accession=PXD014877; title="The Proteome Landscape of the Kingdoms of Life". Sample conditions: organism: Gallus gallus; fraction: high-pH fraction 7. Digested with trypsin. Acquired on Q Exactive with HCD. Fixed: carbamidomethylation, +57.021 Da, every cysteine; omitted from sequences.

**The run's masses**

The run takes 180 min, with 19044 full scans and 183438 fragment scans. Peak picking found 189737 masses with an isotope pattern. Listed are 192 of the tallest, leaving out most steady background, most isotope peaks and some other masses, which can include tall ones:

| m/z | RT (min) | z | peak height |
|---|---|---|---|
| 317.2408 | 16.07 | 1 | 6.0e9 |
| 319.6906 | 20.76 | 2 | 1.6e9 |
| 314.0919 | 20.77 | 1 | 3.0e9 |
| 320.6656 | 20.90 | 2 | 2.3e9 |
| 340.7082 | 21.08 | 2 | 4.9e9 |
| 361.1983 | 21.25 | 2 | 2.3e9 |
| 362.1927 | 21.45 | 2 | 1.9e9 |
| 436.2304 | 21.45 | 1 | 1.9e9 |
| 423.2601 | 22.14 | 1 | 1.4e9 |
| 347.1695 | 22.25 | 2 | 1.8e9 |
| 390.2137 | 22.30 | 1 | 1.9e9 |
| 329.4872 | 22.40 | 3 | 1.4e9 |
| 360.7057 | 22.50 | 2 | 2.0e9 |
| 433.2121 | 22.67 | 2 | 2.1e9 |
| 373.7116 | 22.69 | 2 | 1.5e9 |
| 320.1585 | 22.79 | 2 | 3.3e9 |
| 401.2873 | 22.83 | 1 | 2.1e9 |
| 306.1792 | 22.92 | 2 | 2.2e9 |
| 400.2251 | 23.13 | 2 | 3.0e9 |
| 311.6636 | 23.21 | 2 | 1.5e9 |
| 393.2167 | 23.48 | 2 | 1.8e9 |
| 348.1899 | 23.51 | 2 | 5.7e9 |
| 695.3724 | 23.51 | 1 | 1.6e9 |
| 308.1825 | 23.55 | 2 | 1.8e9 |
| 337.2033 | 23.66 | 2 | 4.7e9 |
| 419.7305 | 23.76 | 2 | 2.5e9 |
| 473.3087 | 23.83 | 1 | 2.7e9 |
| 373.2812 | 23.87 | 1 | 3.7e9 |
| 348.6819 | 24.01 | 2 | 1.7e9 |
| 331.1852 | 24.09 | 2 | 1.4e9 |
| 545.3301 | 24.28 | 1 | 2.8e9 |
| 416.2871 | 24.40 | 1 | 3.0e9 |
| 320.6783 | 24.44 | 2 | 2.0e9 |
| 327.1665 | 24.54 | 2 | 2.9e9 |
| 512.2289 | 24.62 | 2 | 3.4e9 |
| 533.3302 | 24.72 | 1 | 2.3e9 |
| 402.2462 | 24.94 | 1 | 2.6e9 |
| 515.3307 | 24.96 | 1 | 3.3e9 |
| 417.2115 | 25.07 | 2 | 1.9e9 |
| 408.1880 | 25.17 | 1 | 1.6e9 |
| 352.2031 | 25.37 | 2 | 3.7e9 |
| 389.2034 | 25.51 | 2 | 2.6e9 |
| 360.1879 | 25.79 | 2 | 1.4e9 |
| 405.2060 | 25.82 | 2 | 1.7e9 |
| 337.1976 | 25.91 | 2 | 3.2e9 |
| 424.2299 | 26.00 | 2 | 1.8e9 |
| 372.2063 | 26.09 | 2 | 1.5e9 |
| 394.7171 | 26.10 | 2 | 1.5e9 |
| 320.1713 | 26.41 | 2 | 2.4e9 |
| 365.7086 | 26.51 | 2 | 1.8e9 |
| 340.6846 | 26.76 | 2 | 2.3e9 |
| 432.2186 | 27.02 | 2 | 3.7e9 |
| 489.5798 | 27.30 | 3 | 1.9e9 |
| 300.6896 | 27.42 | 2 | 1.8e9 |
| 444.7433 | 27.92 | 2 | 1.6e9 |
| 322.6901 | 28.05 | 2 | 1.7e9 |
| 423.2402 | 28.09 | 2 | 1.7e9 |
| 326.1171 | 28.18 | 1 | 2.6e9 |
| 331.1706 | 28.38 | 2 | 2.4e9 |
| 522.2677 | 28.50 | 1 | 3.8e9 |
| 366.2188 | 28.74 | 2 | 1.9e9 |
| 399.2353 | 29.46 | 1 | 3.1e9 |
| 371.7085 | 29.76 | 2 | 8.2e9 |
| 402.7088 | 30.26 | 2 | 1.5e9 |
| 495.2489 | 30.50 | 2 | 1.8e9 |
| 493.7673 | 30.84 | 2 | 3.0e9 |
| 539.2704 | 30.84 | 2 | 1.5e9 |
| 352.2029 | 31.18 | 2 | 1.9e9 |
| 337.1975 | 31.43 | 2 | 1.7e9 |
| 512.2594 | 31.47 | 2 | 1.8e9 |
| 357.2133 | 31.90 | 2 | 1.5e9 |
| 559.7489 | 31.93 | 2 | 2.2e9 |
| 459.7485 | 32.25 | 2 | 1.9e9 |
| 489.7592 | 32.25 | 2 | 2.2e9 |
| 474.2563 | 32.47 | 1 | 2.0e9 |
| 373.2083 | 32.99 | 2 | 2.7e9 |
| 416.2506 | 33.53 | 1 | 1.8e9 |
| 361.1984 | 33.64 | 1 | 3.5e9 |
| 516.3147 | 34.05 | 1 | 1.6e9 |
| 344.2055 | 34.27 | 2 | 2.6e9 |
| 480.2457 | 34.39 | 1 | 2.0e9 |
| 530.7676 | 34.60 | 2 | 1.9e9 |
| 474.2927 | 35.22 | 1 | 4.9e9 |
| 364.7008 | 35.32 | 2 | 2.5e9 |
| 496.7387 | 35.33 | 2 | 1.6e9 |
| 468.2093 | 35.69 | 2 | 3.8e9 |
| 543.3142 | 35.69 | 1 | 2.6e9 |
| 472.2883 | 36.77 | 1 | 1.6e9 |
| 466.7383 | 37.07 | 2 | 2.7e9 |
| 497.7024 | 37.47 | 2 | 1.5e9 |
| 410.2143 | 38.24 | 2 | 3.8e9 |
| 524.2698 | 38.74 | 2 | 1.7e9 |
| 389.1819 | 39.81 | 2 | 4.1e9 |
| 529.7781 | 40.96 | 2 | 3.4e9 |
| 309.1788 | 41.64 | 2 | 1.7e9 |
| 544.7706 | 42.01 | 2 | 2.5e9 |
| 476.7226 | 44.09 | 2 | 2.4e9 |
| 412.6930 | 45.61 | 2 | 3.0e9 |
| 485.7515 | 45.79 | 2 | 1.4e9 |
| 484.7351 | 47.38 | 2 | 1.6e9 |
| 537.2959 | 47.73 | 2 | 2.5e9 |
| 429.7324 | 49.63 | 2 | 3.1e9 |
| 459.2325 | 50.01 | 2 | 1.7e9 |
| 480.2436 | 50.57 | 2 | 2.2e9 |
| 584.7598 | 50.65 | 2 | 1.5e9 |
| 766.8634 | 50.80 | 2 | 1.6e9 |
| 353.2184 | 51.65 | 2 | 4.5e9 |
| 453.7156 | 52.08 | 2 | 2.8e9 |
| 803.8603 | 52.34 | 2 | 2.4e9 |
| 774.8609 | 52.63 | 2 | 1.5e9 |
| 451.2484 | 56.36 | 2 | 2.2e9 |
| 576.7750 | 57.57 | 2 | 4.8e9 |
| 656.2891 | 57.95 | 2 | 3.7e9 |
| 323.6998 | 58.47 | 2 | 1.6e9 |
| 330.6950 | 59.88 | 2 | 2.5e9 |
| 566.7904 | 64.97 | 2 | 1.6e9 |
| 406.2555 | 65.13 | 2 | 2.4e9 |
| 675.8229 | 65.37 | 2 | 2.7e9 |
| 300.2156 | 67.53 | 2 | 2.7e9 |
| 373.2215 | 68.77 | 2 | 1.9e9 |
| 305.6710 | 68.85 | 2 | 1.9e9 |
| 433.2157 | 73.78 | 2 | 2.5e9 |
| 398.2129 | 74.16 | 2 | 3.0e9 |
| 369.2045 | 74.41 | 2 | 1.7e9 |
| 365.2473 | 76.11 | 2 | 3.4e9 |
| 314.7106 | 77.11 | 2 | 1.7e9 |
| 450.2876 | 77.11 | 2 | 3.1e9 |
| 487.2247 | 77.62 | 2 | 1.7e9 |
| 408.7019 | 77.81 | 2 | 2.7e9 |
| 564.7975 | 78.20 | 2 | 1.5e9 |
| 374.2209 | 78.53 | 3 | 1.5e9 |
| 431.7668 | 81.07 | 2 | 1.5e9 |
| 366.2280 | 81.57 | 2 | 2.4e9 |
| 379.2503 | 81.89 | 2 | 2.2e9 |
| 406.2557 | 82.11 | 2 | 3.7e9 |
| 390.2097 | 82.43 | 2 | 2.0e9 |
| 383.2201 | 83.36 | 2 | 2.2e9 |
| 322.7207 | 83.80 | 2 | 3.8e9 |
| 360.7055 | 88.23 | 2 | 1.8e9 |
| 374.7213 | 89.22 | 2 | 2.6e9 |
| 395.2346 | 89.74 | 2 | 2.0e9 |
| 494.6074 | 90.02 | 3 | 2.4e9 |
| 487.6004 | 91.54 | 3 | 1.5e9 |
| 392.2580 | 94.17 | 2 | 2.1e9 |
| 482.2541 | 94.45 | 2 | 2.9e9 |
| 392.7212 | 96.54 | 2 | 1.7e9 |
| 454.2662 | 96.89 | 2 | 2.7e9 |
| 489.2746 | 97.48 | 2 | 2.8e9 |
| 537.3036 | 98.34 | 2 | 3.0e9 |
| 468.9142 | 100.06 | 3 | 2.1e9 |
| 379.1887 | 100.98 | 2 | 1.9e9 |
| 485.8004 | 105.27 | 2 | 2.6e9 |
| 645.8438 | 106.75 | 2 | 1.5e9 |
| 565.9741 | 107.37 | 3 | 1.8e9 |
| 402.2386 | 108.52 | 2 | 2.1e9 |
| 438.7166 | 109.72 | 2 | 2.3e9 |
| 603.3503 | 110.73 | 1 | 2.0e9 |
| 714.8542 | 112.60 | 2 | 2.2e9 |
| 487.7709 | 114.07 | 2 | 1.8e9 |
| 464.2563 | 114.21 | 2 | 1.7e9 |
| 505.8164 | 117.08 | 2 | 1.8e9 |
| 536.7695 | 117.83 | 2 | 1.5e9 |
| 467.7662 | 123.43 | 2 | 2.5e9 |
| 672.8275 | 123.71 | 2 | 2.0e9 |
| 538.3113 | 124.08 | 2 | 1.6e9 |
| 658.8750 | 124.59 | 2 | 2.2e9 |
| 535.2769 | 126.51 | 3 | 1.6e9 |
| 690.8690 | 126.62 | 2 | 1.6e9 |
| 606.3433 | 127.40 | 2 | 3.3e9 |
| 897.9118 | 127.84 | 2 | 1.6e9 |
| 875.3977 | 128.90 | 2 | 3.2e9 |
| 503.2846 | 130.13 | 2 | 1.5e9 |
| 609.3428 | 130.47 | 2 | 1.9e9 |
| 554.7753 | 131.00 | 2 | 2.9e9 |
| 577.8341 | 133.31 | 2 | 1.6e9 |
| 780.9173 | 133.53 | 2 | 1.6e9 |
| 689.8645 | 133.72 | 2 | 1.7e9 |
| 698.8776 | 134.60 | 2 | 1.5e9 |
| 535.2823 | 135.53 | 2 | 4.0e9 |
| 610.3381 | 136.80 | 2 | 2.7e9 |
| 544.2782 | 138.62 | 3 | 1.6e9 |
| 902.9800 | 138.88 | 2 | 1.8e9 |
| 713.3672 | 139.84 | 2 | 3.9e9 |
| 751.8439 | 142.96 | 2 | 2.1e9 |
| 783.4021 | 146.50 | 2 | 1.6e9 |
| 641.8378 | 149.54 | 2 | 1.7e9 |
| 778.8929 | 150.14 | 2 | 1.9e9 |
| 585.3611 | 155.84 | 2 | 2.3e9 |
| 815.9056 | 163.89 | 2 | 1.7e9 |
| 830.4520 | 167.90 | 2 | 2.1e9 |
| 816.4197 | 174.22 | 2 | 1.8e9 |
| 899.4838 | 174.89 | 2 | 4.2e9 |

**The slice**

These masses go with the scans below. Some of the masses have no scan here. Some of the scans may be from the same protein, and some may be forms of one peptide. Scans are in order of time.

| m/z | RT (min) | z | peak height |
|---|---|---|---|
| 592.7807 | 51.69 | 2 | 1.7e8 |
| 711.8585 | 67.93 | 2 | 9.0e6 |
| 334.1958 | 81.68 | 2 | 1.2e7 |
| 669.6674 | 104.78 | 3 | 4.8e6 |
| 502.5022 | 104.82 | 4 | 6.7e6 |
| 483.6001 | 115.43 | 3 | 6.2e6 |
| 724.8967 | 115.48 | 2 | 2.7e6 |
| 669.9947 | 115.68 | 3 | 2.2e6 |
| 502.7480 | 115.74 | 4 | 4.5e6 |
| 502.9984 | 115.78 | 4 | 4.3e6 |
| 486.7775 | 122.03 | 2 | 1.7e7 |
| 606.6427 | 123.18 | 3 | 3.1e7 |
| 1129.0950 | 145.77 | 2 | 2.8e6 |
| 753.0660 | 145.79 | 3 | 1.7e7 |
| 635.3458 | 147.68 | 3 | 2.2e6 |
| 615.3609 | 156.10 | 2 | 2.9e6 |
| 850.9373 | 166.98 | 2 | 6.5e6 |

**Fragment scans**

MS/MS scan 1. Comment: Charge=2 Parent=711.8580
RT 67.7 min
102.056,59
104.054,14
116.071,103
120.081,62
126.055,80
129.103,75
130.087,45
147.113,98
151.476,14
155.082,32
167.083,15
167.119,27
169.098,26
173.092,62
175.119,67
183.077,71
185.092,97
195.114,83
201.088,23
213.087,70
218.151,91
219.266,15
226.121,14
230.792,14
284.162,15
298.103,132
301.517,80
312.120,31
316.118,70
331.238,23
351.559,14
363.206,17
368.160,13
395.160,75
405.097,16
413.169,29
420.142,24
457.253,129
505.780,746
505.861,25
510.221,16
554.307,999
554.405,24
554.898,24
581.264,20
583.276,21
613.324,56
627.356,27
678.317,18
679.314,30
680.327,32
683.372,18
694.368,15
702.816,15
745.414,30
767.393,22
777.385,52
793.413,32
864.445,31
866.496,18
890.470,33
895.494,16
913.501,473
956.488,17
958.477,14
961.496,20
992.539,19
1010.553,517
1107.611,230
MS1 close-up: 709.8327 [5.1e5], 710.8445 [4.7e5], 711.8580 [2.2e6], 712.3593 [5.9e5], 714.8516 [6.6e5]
Candidate: EADPPPAGEEVIAK
Posterior probability: 0.99
Protein: C2 calcium dependent domain containing 2 (C2CD2, A0A8V0YBE3)
Assigned peaks: 102.056 is a1, 129.103 is y1-H2O, 130.087 is y1-NH3, 147.113 is y1, 167.119 is internal PP-CO, 169.098 is internal PA, 173.092 is a2, 183.077 is b2-H2O, 185.092 is internal DP-CO, 195.114 is internal PP, 201.088 is b2, 213.087 is internal DP, 218.151 is y2, 226.121 is internal PAG, 298.103 is b3-H2O, 316.118 is b3, 331.238 is y3, 363.206 is internal PPPA, 395.160 is b4-H2O, 413.169 is b4, 457.253 is y9++, 505.780 is y10++, 510.221 is b5, 554.307 is y11++, 583.276 is internal PAGEEV, 678.317 is b7, 745.414 is y7, 895.494 is y9-H2O, 913.501 is y9, 992.539 is y10-H2O, 1010.553 is y10, 1107.611 is y11

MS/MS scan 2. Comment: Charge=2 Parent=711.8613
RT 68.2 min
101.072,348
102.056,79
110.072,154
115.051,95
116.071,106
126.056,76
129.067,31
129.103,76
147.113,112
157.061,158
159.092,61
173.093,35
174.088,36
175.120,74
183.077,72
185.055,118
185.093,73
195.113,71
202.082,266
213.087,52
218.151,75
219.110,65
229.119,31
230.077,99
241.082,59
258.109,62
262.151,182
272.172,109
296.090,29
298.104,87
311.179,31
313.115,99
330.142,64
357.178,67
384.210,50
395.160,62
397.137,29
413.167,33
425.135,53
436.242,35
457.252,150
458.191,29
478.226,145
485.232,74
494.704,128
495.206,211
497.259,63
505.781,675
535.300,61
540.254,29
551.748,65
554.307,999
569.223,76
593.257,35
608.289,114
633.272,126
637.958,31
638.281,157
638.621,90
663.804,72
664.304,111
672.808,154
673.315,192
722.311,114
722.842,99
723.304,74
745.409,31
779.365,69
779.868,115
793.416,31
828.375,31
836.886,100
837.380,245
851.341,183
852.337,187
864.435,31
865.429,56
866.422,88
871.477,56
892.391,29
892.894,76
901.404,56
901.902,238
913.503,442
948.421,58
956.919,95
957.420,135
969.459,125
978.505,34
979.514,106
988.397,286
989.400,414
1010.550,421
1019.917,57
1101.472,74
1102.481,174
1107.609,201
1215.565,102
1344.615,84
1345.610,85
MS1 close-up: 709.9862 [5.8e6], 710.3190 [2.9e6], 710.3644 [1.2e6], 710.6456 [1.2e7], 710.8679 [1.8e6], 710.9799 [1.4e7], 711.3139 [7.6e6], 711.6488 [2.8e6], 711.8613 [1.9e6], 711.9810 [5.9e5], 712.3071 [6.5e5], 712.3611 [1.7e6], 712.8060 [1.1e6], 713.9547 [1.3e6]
Same precursor as scan 1. The peaks in common include scan 1's y2, y7, y9, y9++, y10, y10++, y11 and y11++.
Candidate: EADPPPAGEEVIAK
Posterior probability: 0.90
Protein: C2 calcium dependent domain containing 2 (C2CD2, A0A8V0YBE3)
Assigned peaks: 102.056 is a1, 129.103 is y1-H2O, 147.113 is y1, 173.093 is a2, 183.077 is b2-H2O, 218.151 is y2, 258.109 is internal AGE, 298.104 is b3-H2O, 395.160 is b4-H2O, 413.167 is b4, 457.252 is y9++, 505.781 is y10++, 554.307 is y11++, 745.409 is y7, 913.503 is y9, 1010.550 is y10, 1107.609 is y11

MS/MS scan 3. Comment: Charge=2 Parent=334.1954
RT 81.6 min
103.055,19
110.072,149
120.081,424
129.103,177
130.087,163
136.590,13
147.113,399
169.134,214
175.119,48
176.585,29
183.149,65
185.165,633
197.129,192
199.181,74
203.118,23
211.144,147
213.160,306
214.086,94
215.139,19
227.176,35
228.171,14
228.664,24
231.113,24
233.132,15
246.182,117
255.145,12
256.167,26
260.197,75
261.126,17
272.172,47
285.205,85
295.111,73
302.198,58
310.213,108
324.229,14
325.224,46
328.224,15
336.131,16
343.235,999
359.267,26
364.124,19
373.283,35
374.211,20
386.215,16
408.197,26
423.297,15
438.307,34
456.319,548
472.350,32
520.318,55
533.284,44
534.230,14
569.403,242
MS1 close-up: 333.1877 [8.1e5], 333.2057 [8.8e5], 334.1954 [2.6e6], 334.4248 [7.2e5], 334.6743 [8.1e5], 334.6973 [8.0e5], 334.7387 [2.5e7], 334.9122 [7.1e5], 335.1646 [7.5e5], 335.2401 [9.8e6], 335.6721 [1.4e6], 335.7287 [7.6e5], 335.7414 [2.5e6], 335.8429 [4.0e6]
Candidate: unidentified

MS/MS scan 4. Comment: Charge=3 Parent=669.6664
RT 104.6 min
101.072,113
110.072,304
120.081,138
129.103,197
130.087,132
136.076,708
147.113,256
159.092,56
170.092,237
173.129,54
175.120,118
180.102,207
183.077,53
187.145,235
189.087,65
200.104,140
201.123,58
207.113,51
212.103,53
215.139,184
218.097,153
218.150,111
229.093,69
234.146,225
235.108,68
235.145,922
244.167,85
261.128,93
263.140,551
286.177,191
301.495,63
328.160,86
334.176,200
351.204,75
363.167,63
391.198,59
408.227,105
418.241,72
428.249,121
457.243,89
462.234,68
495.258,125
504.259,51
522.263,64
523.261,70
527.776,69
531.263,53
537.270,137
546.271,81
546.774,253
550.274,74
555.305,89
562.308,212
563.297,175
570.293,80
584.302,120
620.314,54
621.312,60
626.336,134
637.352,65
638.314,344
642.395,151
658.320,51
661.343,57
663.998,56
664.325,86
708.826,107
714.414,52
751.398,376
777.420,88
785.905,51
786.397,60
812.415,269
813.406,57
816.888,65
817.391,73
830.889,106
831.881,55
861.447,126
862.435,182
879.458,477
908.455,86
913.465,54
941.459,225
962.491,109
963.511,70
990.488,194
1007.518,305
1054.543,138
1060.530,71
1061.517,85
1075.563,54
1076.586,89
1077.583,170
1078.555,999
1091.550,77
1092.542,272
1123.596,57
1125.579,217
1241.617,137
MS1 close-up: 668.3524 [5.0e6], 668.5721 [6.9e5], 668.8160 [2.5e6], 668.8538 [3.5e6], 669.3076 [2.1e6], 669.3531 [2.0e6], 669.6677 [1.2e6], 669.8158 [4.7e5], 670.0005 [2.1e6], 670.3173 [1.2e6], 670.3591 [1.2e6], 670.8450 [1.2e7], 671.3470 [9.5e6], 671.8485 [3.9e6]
Candidate: NGGAHGAGVLGAHMEGPFISK
Posterior probability: 0.90
Protein: N-acetylglucosamine-6-phosphate deacetylase (AMDHD2, F1P5J8)
Assigned peaks: 110.072 is Imm-H, 120.081 is Imm-F, 129.103 is y1-H2O, 130.087 is y1-NH3, 147.113 is y1, 229.093 is b3, 234.146 is y2, 523.261 is y9++, 550.274 is b13++, 663.998 is p-NH3+++, 708.826 is b16++, 777.420 is y7, 785.905 is y16++, 817.391 is b10-NH3, 830.889 is b18++, 908.455 is y8

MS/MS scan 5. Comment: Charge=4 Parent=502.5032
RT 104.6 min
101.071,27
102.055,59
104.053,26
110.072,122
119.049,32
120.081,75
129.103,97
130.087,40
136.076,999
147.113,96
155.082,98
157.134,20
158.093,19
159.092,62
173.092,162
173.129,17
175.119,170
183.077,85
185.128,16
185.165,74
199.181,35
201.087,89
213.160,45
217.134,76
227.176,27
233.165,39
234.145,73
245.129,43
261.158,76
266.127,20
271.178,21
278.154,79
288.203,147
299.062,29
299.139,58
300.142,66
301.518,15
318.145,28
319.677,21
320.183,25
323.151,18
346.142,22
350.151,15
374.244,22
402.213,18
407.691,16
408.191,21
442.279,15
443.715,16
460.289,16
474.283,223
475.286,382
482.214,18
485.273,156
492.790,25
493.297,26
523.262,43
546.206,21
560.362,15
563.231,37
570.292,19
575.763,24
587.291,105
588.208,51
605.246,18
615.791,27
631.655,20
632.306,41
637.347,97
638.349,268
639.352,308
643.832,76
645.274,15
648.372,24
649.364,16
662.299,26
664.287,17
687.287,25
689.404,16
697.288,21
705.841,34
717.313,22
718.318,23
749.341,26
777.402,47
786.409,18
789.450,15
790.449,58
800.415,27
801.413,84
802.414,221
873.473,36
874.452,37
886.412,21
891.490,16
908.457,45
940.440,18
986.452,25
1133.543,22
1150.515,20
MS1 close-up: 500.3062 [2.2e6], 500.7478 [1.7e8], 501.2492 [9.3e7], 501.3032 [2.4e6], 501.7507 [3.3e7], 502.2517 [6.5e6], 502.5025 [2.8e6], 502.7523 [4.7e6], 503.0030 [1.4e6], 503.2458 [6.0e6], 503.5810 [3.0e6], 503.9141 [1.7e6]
Same neutral mass as scan 4, at another charge and at about the same time. The peaks in common include scan 4's y1, y2, y8 and y9++.
Candidate: NGGAHGAGVLGAHMEGPFISK
Posterior probability: 0.90
Protein: N-acetylglucosamine-6-phosphate deacetylase (AMDHD2, F1P5J8)
Assigned peaks: 102.055 is Imm-E, 104.053 is Imm-M, 110.072 is Imm-H, 120.081 is Imm-F, 129.103 is y1-H2O, 130.087 is y1-NH3, 147.113 is y1, 234.145 is y2, 523.262 is y9++, 587.291 is y11++, 605.246 is b8-NH3, 615.791 is b14++, 631.655 is y20+++, 643.832 is y12++, 648.372 is y6, 908.457 is y8

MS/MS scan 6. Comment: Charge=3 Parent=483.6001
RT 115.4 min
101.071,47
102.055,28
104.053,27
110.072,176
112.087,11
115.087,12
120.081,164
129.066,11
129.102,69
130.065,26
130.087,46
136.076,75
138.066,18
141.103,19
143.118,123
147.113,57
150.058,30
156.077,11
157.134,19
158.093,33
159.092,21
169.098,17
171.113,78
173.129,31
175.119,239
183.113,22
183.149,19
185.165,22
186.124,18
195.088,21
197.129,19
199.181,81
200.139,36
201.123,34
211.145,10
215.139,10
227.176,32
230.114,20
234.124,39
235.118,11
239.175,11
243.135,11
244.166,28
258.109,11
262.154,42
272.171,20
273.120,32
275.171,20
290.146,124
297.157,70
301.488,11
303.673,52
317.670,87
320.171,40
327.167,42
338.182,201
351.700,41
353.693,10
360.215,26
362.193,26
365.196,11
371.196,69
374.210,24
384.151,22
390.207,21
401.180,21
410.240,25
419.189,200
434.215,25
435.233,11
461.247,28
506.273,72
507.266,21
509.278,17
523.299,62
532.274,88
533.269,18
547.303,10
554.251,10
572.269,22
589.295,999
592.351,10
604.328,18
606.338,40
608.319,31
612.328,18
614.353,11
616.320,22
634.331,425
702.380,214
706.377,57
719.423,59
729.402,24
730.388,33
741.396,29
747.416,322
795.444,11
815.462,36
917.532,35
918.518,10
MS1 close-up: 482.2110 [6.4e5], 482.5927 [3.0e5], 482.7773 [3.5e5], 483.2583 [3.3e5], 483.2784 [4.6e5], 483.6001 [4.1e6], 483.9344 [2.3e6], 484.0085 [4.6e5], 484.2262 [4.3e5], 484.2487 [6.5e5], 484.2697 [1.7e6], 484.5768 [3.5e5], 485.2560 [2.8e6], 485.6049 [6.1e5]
Candidate: SLHPAQLLGIEDR
Posterior probability: 0.99
Protein: N-acetylglucosamine-6-phosphate deacetylase (AMDHD2, F1P5J8)
Assigned peaks: 101.071 is Imm-Q, 102.055 is Imm-E, 110.072 is Imm-H, 112.087 is Imm-R-NH3, 141.103 is internal PA-CO, 143.118 is internal LG-CO, 158.093 is y1-NH3, 169.098 is internal PA, 171.113 is internal LG, 173.129 is a2, 175.119 is y1, 183.113 is b2-H2O, 199.181 is internal LL-CO, 201.123 is b2, 215.139 is internal IE-CO, 227.176 is internal LL, 235.118 is internal HP, 243.135 is internal IE, 273.120 is y2-NH3, 290.146 is y2, 297.157 is internal PAQ, 317.670 is b6++, 320.171 is b3-H2O, 338.182 is b3, 374.210 is b7++, 401.180 is y3-H2O, 410.240 is internal PAQL, 419.189 is y3, 434.215 is internal HPAQ, 435.233 is b4, 506.273 is b5, 532.274 is y4, 547.303 is y10-H2O++, 572.269 is y5-NH3, 589.295 is y5, 606.338 is a6, 616.320 is b6-H2O, 634.331 is b6, 702.380 is y6, 719.423 is a7, 729.402 is b7-H2O, 730.388 is b7-NH3, 747.416 is b7, 815.462 is y7

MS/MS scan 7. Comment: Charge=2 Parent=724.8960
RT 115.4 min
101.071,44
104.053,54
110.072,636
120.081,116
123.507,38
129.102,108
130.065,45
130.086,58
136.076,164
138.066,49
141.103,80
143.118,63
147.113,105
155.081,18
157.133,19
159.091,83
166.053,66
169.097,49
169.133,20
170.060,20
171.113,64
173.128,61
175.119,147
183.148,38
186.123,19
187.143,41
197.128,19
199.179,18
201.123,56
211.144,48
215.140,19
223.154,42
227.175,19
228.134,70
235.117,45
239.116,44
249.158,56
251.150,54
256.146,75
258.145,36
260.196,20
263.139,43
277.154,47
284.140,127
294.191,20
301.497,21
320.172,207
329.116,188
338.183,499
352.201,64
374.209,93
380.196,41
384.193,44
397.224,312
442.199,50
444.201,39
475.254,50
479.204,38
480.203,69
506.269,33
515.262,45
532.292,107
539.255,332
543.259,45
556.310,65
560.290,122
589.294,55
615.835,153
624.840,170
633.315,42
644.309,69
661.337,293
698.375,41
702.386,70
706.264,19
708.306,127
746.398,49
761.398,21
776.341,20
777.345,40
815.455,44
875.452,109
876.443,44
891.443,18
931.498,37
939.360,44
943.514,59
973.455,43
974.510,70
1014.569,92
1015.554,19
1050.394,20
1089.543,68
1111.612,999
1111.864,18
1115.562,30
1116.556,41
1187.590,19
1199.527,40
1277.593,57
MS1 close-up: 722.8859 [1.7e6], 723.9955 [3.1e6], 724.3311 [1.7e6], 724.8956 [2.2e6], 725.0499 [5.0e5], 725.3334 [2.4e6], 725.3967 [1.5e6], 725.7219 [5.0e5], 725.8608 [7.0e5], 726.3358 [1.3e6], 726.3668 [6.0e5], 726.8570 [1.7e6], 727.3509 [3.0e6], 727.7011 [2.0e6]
Same neutral mass as scan 6, in a different charge state and at about the same time. The peaks in common include scan 6's b2, b3, b5, b7++, y1, y5, y6 and y7.
Candidate: SLHPAQLLGIEDR
Posterior probability: 0.99
Protein: N-acetylglucosamine-6-phosphate deacetylase (AMDHD2, F1P5J8)
Assigned peaks: 101.071 is Imm-Q, 110.072 is Imm-H, 141.103 is internal PA-CO, 143.118 is internal LG-CO, 169.097 is internal PA, 171.113 is internal LG, 173.128 is a2, 175.119 is y1, 199.179 is internal LL-CO, 201.123 is b2, 223.154 is internal LH-CO, 227.175 is internal LL, 235.117 is internal HP, 251.150 is internal LH, 320.172 is b3-H2O, 338.183 is b3, 374.209 is b7++, 506.269 is b5, 556.310 is y10++, 589.294 is y5, 615.835 is y11-H2O++, 624.840 is y11++, 702.386 is y6, 815.455 is y7, 943.514 is y8, 1014.569 is y9, 1111.612 is y10

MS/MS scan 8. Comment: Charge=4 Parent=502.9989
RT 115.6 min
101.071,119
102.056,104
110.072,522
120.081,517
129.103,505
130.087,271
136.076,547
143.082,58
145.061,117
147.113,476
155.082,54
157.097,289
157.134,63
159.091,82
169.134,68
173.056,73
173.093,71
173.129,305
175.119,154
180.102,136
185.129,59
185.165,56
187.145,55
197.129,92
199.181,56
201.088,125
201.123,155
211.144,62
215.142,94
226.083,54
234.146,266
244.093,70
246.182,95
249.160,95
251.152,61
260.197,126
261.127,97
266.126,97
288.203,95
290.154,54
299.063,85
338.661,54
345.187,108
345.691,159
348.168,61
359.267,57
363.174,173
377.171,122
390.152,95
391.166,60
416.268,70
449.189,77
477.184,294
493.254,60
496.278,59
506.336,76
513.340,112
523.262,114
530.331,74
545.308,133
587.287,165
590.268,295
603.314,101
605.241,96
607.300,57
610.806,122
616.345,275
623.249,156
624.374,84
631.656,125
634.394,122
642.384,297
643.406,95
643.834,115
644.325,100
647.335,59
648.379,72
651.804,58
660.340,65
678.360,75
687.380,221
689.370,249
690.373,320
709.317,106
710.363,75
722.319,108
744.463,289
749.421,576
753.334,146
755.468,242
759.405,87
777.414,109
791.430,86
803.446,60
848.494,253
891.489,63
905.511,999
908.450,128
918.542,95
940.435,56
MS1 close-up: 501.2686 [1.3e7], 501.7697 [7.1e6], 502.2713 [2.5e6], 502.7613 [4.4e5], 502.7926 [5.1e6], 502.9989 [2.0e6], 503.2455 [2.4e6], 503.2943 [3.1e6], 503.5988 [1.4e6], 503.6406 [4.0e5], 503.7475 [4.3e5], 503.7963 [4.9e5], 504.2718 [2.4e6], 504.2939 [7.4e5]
Candidate: N[+0.9840]GGAHGAGVLGAHMEGPFISK selected as M+1
Posterior probability: 0.90
Protein: N-acetylglucosamine-6-phosphate deacetylase (AMDHD2, F1P5J8)
Assigned peaks: 102.056 is Imm-E, 110.072 is Imm-H, 120.081 is Imm-F, 129.103 is y1-H2O, 130.087 is y1-NH3, 145.061 is a2, 147.113 is y1, 173.056 is b2, 234.146 is y2, 266.126 is internal GAH, 477.184 is b6-H2O, 523.262 is y9++, 587.287 is y11++, 605.241 is b8-H2O, 623.249 is b8, 631.656 is y20+++, 643.834 is y12++, 648.379 is y6, 709.317 is b16++, 722.319 is b9, 759.405 is y7-H2O, 777.414 is y7, 908.450 is y8

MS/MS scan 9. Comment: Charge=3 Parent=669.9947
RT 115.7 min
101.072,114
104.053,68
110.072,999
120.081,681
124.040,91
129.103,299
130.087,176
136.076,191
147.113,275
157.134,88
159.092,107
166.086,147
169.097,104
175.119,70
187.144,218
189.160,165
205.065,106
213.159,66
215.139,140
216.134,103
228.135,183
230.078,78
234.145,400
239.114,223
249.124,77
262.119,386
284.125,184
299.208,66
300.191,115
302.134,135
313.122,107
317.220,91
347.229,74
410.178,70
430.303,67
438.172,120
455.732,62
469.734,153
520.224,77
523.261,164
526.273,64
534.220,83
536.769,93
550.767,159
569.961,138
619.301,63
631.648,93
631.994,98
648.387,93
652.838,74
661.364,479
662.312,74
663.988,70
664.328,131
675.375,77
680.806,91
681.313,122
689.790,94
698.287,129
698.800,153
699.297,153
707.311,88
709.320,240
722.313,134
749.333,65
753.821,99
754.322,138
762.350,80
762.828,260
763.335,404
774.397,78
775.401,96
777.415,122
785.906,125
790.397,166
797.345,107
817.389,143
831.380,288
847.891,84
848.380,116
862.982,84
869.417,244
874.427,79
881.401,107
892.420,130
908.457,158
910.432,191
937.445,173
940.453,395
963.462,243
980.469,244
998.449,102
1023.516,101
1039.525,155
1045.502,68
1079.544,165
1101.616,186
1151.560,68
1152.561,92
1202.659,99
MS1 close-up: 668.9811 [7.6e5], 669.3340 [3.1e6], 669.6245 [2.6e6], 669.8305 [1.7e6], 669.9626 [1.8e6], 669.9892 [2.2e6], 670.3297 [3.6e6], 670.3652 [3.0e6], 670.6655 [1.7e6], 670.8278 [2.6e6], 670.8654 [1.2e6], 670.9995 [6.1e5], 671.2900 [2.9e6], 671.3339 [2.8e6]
Compared with scan 5, this peptide measures about 0.98 Da heavier. The peaks in common include scan 5's y1, y2, y8 and y9++.
Candidate: N[+0.9840]GGAHGAGVLGAHMEGPFISK
Posterior probability: 0.98
Protein: N-acetylglucosamine-6-phosphate deacetylase (AMDHD2, F1P5J8)
Assigned peaks: 104.053 is Imm-M, 110.072 is Imm-H, 120.081 is Imm-F, 129.103 is y1-H2O, 130.087 is y1-NH3, 147.113 is y1, 216.134 is y2-H2O, 228.135 is internal AGV, 230.078 is b3, 234.145 is y2, 284.125 is internal EGP, 347.229 is y3, 410.178 is a5, 438.172 is b5, 523.261 is y9++, 550.767 is b13++, 663.988 is p-H2O+++, 664.328 is p-NH3+++, 680.806 is b15++, 681.313 is b15++ M+1, 709.320 is b16++, 722.313 is b9, 749.333 is b17-NH3++, 777.415 is y7, 785.906 is y16++, 817.389 is b10-H2O, 831.380 is b18++, 874.427 is b11-H2O, 892.420 is b11, 908.457 is y8, 963.462 is b12, 1045.502 is y9

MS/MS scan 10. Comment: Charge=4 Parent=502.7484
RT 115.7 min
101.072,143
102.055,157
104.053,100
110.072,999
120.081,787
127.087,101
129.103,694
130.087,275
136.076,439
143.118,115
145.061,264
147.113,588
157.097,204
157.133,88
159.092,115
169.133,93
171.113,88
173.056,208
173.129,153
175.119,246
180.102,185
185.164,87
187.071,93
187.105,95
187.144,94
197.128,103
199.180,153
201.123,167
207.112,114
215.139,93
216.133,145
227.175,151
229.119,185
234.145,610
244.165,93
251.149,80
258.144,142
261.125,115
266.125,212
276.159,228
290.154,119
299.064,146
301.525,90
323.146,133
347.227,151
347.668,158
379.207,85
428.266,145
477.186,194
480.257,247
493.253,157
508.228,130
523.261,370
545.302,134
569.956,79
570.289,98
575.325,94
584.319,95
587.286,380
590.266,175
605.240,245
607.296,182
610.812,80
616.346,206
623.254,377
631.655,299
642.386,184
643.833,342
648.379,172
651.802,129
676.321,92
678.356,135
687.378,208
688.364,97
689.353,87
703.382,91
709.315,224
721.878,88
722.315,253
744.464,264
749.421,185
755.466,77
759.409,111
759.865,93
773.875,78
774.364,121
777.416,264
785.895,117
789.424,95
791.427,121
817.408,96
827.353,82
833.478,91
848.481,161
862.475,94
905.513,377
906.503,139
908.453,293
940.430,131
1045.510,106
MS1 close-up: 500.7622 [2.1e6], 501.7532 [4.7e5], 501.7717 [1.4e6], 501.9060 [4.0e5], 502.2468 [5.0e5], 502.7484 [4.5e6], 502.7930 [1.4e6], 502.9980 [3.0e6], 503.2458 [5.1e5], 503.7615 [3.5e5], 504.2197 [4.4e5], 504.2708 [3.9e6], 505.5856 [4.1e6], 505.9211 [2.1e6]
Same neutral mass as scan 9, at another charge and at about the same time. The peaks in common include scan 9's y1, y2, y3, y7, y8, y9, y9++ and y16++.
Candidate: N[+0.9840]GGAHGAGVLGAHMEGPFISK
Posterior probability: 0.98
Protein: N-acetylglucosamine-6-phosphate deacetylase (AMDHD2, F1P5J8)
Assigned peaks: 102.055 is Imm-E, 104.053 is Imm-M, 110.072 is Imm-H, 120.081 is Imm-F, 129.103 is y1-H2O, 130.087 is y1-NH3, 143.118 is internal LG-CO, 145.061 is a2, 147.113 is y1, 157.097 is internal GV, 171.113 is internal LG, 173.056 is b2, 173.129 is internal IS-CO, 187.071 is internal EG, 201.123 is internal IS, 216.133 is y2-H2O, 234.145 is y2, 266.125 is internal GAH, 323.146 is internal GGAH, 347.227 is y3, 379.207 is internal LGAH, 477.186 is b6-H2O, 523.261 is y9++, 569.956 is y17+++, 570.289 is y17+++ M+1, 587.286 is y11++, 605.240 is b8-H2O, 623.254 is b8, 631.655 is y20+++, 643.833 is y12++, 648.379 is y6, 709.315 is b16++, 721.878 is y14++, 722.315 is b9, 759.409 is y7-H2O, 777.416 is y7, 785.895 is y16++, 817.408 is b10-H2O, 908.453 is y8, 1045.510 is y9

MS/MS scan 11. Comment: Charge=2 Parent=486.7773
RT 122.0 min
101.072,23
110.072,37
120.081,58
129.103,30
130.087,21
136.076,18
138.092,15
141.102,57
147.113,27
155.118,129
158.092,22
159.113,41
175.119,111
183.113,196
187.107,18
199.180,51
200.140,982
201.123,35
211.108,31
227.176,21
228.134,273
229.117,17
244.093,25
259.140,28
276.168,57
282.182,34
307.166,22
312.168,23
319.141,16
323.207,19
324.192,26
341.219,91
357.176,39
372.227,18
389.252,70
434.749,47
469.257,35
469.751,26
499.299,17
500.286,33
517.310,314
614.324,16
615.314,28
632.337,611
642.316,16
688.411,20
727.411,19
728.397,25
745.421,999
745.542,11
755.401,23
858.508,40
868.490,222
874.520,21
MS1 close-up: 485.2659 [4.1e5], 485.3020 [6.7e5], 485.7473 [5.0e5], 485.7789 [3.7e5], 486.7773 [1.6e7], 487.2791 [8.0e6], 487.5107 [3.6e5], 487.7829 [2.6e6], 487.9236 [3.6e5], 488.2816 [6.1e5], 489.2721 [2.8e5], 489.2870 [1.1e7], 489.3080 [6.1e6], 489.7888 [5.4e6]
Candidate: NLLDQLTR
Posterior probability: 0.99
Protein: Integrator complex subunit 6 (INTS6, A0A1D5PZU0)
Assigned peaks: 101.072 is Imm-Q, 158.092 is y1-NH3, 175.119 is y1, 199.180 is internal LL-CO, 200.140 is a2, 201.123 is internal LD-CO, 211.108 is b2-NH3, 227.176 is internal LL, 228.134 is b2, 229.117 is internal LD, 244.093 is internal DQ, 259.140 is y2-NH3, 276.168 is y2, 323.207 is b3-H2O, 324.192 is b3-NH3, 341.219 is b3, 357.176 is internal LDQ, 372.227 is y3-NH3, 389.252 is y3, 499.299 is y4-H2O, 500.286 is y4-NH3, 517.310 is y4, 614.324 is y5-H2O, 615.314 is y5-NH3, 632.337 is y5, 727.411 is y6-H2O, 728.397 is y6-NH3, 745.421 is y6, 858.508 is y7

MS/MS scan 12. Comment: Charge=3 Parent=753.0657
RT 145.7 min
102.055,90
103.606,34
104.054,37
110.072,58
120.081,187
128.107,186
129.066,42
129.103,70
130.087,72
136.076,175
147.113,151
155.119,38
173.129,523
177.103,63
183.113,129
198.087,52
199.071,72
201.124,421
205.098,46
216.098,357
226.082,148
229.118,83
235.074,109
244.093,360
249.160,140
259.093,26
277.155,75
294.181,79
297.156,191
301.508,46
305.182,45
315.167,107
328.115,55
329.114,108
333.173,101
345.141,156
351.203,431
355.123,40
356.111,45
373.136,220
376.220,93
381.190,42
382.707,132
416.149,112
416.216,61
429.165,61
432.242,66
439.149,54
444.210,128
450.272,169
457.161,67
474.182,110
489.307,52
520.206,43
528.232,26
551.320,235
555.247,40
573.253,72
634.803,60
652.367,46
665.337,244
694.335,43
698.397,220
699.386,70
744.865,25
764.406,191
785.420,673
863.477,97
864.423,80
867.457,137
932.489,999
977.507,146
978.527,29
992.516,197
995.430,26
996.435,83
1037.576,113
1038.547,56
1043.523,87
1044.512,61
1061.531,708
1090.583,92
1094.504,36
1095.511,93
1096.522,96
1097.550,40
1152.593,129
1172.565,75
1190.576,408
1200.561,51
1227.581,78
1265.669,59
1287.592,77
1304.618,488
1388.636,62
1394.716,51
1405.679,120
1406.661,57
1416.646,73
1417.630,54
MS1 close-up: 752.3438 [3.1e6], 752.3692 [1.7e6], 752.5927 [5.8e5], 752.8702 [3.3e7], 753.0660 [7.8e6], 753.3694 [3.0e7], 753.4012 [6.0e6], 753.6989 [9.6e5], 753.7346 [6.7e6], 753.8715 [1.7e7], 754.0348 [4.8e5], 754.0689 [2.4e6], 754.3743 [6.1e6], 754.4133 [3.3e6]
Candidate: HTLGQQVVEIDGLNTYIAGTK
Posterior probability: 0.99
Protein: N-acetylglucosamine-6-phosphate deacetylase (AMDHD2, F1P5J8)
Assigned peaks: 102.055 is Imm-E, 110.072 is Imm-H, 129.103 is y1-H2O, 130.087 is y1-NH3, 136.076 is Imm-Y, 147.113 is y1, 305.182 is y3, 333.173 is b6++, 376.220 is y4, 382.707 is b7++, 432.242 is b8++, 489.307 is y5, 652.367 is y6, 665.337 is b6, 764.406 is b7, 863.477 is b8, 867.457 is y8, 932.489 is b17-H2O++, 992.516 is b9, 1037.576 is y10, 1152.593 is y11, 1265.669 is y12, 1394.716 is y13
Another precursor seems to contribute: VTNEEFSFTVGFK [z=2] - 201.124 is b2, 294.181 is y2, 315.167 is b3, 351.203 is y3, 444.210 is b4, 450.272 is y4, 551.320 is y5, 573.253 is b5, 785.420 is y7, 1061.531 is y9, 1190.576 is y10, 1304.618 is y11

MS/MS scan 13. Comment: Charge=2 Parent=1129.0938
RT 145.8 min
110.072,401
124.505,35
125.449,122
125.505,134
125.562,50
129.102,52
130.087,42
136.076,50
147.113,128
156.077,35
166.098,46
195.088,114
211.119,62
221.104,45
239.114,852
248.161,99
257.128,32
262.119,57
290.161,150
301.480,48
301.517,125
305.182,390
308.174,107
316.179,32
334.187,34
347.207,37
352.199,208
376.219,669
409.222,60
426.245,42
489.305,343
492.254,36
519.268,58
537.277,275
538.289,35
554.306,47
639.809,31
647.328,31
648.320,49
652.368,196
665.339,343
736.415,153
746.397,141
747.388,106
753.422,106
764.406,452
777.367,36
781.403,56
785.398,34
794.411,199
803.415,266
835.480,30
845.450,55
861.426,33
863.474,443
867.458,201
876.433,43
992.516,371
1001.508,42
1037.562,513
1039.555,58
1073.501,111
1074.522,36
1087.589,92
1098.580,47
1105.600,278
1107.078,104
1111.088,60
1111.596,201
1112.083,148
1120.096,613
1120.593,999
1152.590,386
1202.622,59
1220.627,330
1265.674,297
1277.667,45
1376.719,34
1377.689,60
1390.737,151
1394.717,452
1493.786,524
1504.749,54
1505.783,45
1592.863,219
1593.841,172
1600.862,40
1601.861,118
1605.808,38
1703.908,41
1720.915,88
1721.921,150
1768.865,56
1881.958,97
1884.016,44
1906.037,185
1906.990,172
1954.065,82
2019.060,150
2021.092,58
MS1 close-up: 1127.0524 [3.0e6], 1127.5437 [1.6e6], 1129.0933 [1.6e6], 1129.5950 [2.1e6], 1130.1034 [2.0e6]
Same neutral mass as scan 12, at another charge and at about the same time. Recurring here: that scan's y4, y5, y6, y8, y10, y11, y12 and y13.
Candidate: HTLGQQVVEIDGLNTYIAGTK
Posterior probability: 0.99
Protein: N-acetylglucosamine-6-phosphate deacetylase (AMDHD2, F1P5J8)
Assigned peaks: 110.072 is Imm-H, 129.102 is y1-H2O, 130.087 is y1-NH3, 136.076 is Imm-Y, 147.113 is y1, 211.119 is a2, 221.104 is b2-H2O, 239.114 is b2, 248.161 is y2, 305.182 is y3, 334.187 is b3-H2O, 352.199 is b3, 376.219 is y4, 409.222 is b4, 489.305 is y5, 519.268 is b5-H2O, 537.277 is b5, 647.328 is b6-H2O, 652.368 is y6, 665.339 is b6, 736.415 is a7, 746.397 is b7-H2O, 753.422 is y7, 764.406 is b7, 794.411 is b15-H2O++, 803.415 is b15++, 835.480 is a8, 863.474 is b8, 867.458 is y8, 876.433 is b16-NH3++, 992.516 is b9, 1037.562 is y10, 1087.589 is b10-H2O, 1105.600 is b10, 1120.096 is p-H2O++, 1120.593 is p-NH3++, 1152.590 is y11, 1202.622 is b11-H2O, 1220.627 is b11, 1265.674 is y12, 1376.719 is y13-H2O, 1377.689 is y13-NH3, 1390.737 is b13, 1394.717 is y13, 1493.786 is y14, 1592.863 is y15, 1605.808 is b15, 1720.915 is y16, 1721.921 is y16 M+1, 1881.958 is b17, 2019.060 is y19

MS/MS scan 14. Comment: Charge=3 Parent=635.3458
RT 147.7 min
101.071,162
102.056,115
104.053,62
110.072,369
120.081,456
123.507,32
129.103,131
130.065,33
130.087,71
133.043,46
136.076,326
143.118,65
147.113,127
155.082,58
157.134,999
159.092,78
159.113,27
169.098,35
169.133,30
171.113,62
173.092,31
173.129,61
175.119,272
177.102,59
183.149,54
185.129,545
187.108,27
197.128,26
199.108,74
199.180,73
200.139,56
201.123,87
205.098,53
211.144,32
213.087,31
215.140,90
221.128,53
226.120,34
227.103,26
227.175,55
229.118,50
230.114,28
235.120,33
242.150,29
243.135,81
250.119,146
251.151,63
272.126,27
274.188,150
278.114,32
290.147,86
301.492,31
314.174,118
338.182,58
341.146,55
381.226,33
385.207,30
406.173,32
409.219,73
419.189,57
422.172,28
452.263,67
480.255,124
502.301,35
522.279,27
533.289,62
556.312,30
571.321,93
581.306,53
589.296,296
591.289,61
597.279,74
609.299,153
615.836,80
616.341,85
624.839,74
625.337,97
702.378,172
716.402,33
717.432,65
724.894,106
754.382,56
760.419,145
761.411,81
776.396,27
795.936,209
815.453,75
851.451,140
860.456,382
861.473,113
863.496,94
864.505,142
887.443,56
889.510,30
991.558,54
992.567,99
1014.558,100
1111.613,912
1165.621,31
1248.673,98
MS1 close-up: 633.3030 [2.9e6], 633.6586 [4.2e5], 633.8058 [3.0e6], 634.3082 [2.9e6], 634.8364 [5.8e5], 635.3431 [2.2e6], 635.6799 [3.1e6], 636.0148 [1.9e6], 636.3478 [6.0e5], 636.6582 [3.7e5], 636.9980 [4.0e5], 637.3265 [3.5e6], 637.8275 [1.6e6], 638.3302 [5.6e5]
Relative to scan 6, the neutral mass is about 455.24 Da heavier. Shared peaks include that scan's y1, y2, y3, y5 and y6.
Candidate: ALEAASLHPAQLLGIEDR
Posterior probability: 0.99
Protein: N-acetylglucosamine-6-phosphate deacetylase (AMDHD2, F1P5J8)
Assigned peaks: 101.071 is Imm-Q, 102.056 is Imm-E, 110.072 is Imm-H, 143.118 is internal LG-CO, 157.134 is a2, 169.098 is internal PA, 171.113 is internal LG, 173.129 is internal SL-CO, 175.119 is y1, 185.129 is b2, 199.180 is internal LL-CO, 201.123 is internal SL, 215.140 is internal LE-CO, 227.175 is internal LL, 230.114 is internal AAS, 235.120 is internal HP, 242.150 is internal QL, 243.135 is internal LE, 251.151 is internal LH, 272.126 is internal EAA, 290.147 is y2, 314.174 is b3, 338.182 is internal SLH, 385.207 is b4, 409.219 is internal ASLH, 419.189 is y3, 556.312 is y10++, 589.296 is y5, 615.836 is y11-H2O++, 616.341 is y11-H2O++ M+1, 624.839 is y11++, 625.337 is y11++ M+1, 702.378 is y6, 724.894 is y13++, 760.419 is y14++, 795.936 is y15++, 851.451 is y16-H2O++, 860.456 is y16++, 1014.558 is y9, 1111.613 is y10, 1248.673 is y11

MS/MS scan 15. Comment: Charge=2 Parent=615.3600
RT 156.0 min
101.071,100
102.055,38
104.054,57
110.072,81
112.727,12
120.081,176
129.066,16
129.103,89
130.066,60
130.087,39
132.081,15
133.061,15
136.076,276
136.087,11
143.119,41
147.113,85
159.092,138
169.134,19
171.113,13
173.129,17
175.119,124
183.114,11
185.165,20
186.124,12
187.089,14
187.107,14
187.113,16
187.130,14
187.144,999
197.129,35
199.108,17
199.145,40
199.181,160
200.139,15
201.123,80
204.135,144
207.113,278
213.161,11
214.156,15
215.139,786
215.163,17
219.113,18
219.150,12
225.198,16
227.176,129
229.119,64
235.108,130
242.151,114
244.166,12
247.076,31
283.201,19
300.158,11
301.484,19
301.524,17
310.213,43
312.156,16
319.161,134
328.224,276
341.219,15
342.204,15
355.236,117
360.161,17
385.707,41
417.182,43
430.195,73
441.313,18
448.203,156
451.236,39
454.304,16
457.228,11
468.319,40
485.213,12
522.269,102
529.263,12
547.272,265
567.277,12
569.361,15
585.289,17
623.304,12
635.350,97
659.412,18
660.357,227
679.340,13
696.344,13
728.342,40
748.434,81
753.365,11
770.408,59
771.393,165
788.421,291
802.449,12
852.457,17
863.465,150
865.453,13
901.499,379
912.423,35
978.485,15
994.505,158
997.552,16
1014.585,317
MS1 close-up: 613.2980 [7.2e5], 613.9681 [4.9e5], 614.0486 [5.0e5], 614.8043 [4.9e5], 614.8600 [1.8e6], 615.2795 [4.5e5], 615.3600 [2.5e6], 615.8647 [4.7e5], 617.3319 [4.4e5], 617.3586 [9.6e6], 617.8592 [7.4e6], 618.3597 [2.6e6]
Candidate: TLLLQIVEDGK selected as M+1
Posterior probability: 0.99
Protein: C2 calcium dependent domain containing 2 (C2CD2, A0A8V0YBE3)
Assigned peaks: 101.071 is Imm-Q, 102.055 is Imm-E, 129.103 is y1-H2O, 130.087 is y1-NH3, 147.113 is y1, 185.165 is internal IV-CO, 186.124 is y2-H2O, 187.107 is y2-NH3, 187.144 is a2, 197.129 is b2-H2O, 199.181 is internal LL-CO, 201.123 is internal VE-CO, 204.135 is y2, 213.161 is internal IV, 214.156 is internal LQ-CO, 215.139 is b2, 227.176 is internal LL, 229.119 is internal VE, 242.151 is internal LQ, 310.213 is b3-H2O, 319.161 is y3, 328.224 is b3, 341.219 is internal QIV, 342.204 is internal IVE, 355.236 is internal LLQ, 385.707 is y7-H2O++, 430.195 is y4-H2O, 448.203 is y4, 454.304 is internal LQIV, 457.228 is internal IVED, 468.319 is internal LLLQ, 529.263 is y5-H2O, 547.272 is y5, 569.361 is b5, 660.357 is y6, 770.408 is y7-H2O, 771.393 is y7-NH3, 788.421 is y7, 901.499 is y8, 997.552 is y9-NH3, 1014.585 is y9

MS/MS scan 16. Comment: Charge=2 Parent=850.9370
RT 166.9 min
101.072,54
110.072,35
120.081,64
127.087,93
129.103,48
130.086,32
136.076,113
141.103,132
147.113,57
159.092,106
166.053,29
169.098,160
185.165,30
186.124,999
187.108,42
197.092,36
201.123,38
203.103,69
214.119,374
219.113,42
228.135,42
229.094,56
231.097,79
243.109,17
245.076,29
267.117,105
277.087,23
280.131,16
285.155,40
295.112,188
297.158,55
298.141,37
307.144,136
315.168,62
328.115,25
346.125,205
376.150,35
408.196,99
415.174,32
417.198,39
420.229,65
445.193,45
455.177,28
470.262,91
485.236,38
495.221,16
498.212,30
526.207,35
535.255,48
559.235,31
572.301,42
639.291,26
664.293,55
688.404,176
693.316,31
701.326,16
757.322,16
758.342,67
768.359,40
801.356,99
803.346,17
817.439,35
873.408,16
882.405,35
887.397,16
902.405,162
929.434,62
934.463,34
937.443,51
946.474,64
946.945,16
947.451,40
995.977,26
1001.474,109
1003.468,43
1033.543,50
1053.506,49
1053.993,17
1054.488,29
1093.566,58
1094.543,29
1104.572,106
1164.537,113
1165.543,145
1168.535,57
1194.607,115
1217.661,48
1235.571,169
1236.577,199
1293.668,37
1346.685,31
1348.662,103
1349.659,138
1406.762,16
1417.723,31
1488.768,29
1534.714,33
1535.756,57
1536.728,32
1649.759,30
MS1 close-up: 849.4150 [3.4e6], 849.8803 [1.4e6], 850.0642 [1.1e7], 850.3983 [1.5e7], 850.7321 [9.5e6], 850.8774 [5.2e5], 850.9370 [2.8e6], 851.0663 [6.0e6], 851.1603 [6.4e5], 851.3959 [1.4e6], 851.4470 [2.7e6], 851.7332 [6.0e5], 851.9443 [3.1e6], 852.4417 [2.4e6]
Candidate: YMLVTFEEPPYAIK
Posterior probability: 0.99
Protein: Integrator complex subunit 6 (INTS6, A0A1D5PZU0)
Assigned peaks: 120.081 is Imm-F, 129.103 is y1-H2O, 130.086 is y1-NH3, 136.076 is Imm-Y, 147.113 is y1, 267.117 is a2, 295.112 is b2, 408.196 is b3, 688.404 is y6, 817.439 is y7, 1093.566 is y9, 1194.607 is y10, 1293.668 is y11, 1406.762 is y12, 1536.728 is b13-H2O
Another precursor seems to contribute: NVAAEIAVQLCESVAK [z=2] - 214.119 is b2, 285.155 is b3, 485.236 is b5, 934.463 is y8, 1104.572 is y10, 1217.661 is y11, 1488.768 is y14

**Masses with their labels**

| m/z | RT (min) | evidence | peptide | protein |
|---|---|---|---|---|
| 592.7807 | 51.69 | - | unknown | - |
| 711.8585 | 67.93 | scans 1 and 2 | EADPPPAGEEVIAK | C2CD2 |
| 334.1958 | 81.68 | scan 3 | unknown | - |
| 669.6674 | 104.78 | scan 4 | NGGAHGAGVLGAHMEGPFISK | AMDHD2 |
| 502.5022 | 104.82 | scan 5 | NGGAHGAGVLGAHMEGPFISK | AMDHD2 |
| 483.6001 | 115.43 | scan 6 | SLHPAQLLGIEDR | AMDHD2 |
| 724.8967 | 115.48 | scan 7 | SLHPAQLLGIEDR | AMDHD2 |
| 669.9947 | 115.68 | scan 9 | N[+0.9840]GGAHGAGVLGAHMEGPFISK | AMDHD2 |
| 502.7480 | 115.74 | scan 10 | N[+0.9840]GGAHGAGVLGAHMEGPFISK | AMDHD2 |
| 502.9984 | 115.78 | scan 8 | N[+0.9840]GGAHGAGVLGAHMEGPFISK selected as M+1 | AMDHD2 |
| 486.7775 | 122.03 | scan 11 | NLLDQLTR | INTS6 |
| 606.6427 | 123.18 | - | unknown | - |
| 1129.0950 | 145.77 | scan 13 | HTLGQQVVEIDGLNTYIAGTK | AMDHD2 |
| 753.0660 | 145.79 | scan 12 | HTLGQQVVEIDGLNTYIAGTK | AMDHD2 |
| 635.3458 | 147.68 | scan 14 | ALEAASLHPAQLLGIEDR | AMDHD2 |
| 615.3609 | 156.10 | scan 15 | TLLLQIVEDGK selected as M+1 | C2CD2 |
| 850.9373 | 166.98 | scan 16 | YMLVTFEEPPYAIK | INTS6 |

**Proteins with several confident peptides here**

- Scans 1, 2 and 15: 2 peptides of C2 calcium dependent domain containing 2 (C2CD2, A0A8V0YBE3). These scans cover residues 336-346 and 558-571 of its 713 residues.
- Scans 4, 5, 6, 7, 8, 9, 10, 12, 13 and 14: 4 peptides of N-acetylglucosamine-6-phosphate deacetylase (AMDHD2, F1P5J8). These scans cover residues 129-149, 306-326 and 353-370 of its 409 residues.
- Scans 11 and 16: 2 peptides of Integrator complex subunit 6 (INTS6, A0A1D5PZU0). These scans cover residues 50-63 and 551-558 of its 888 residues.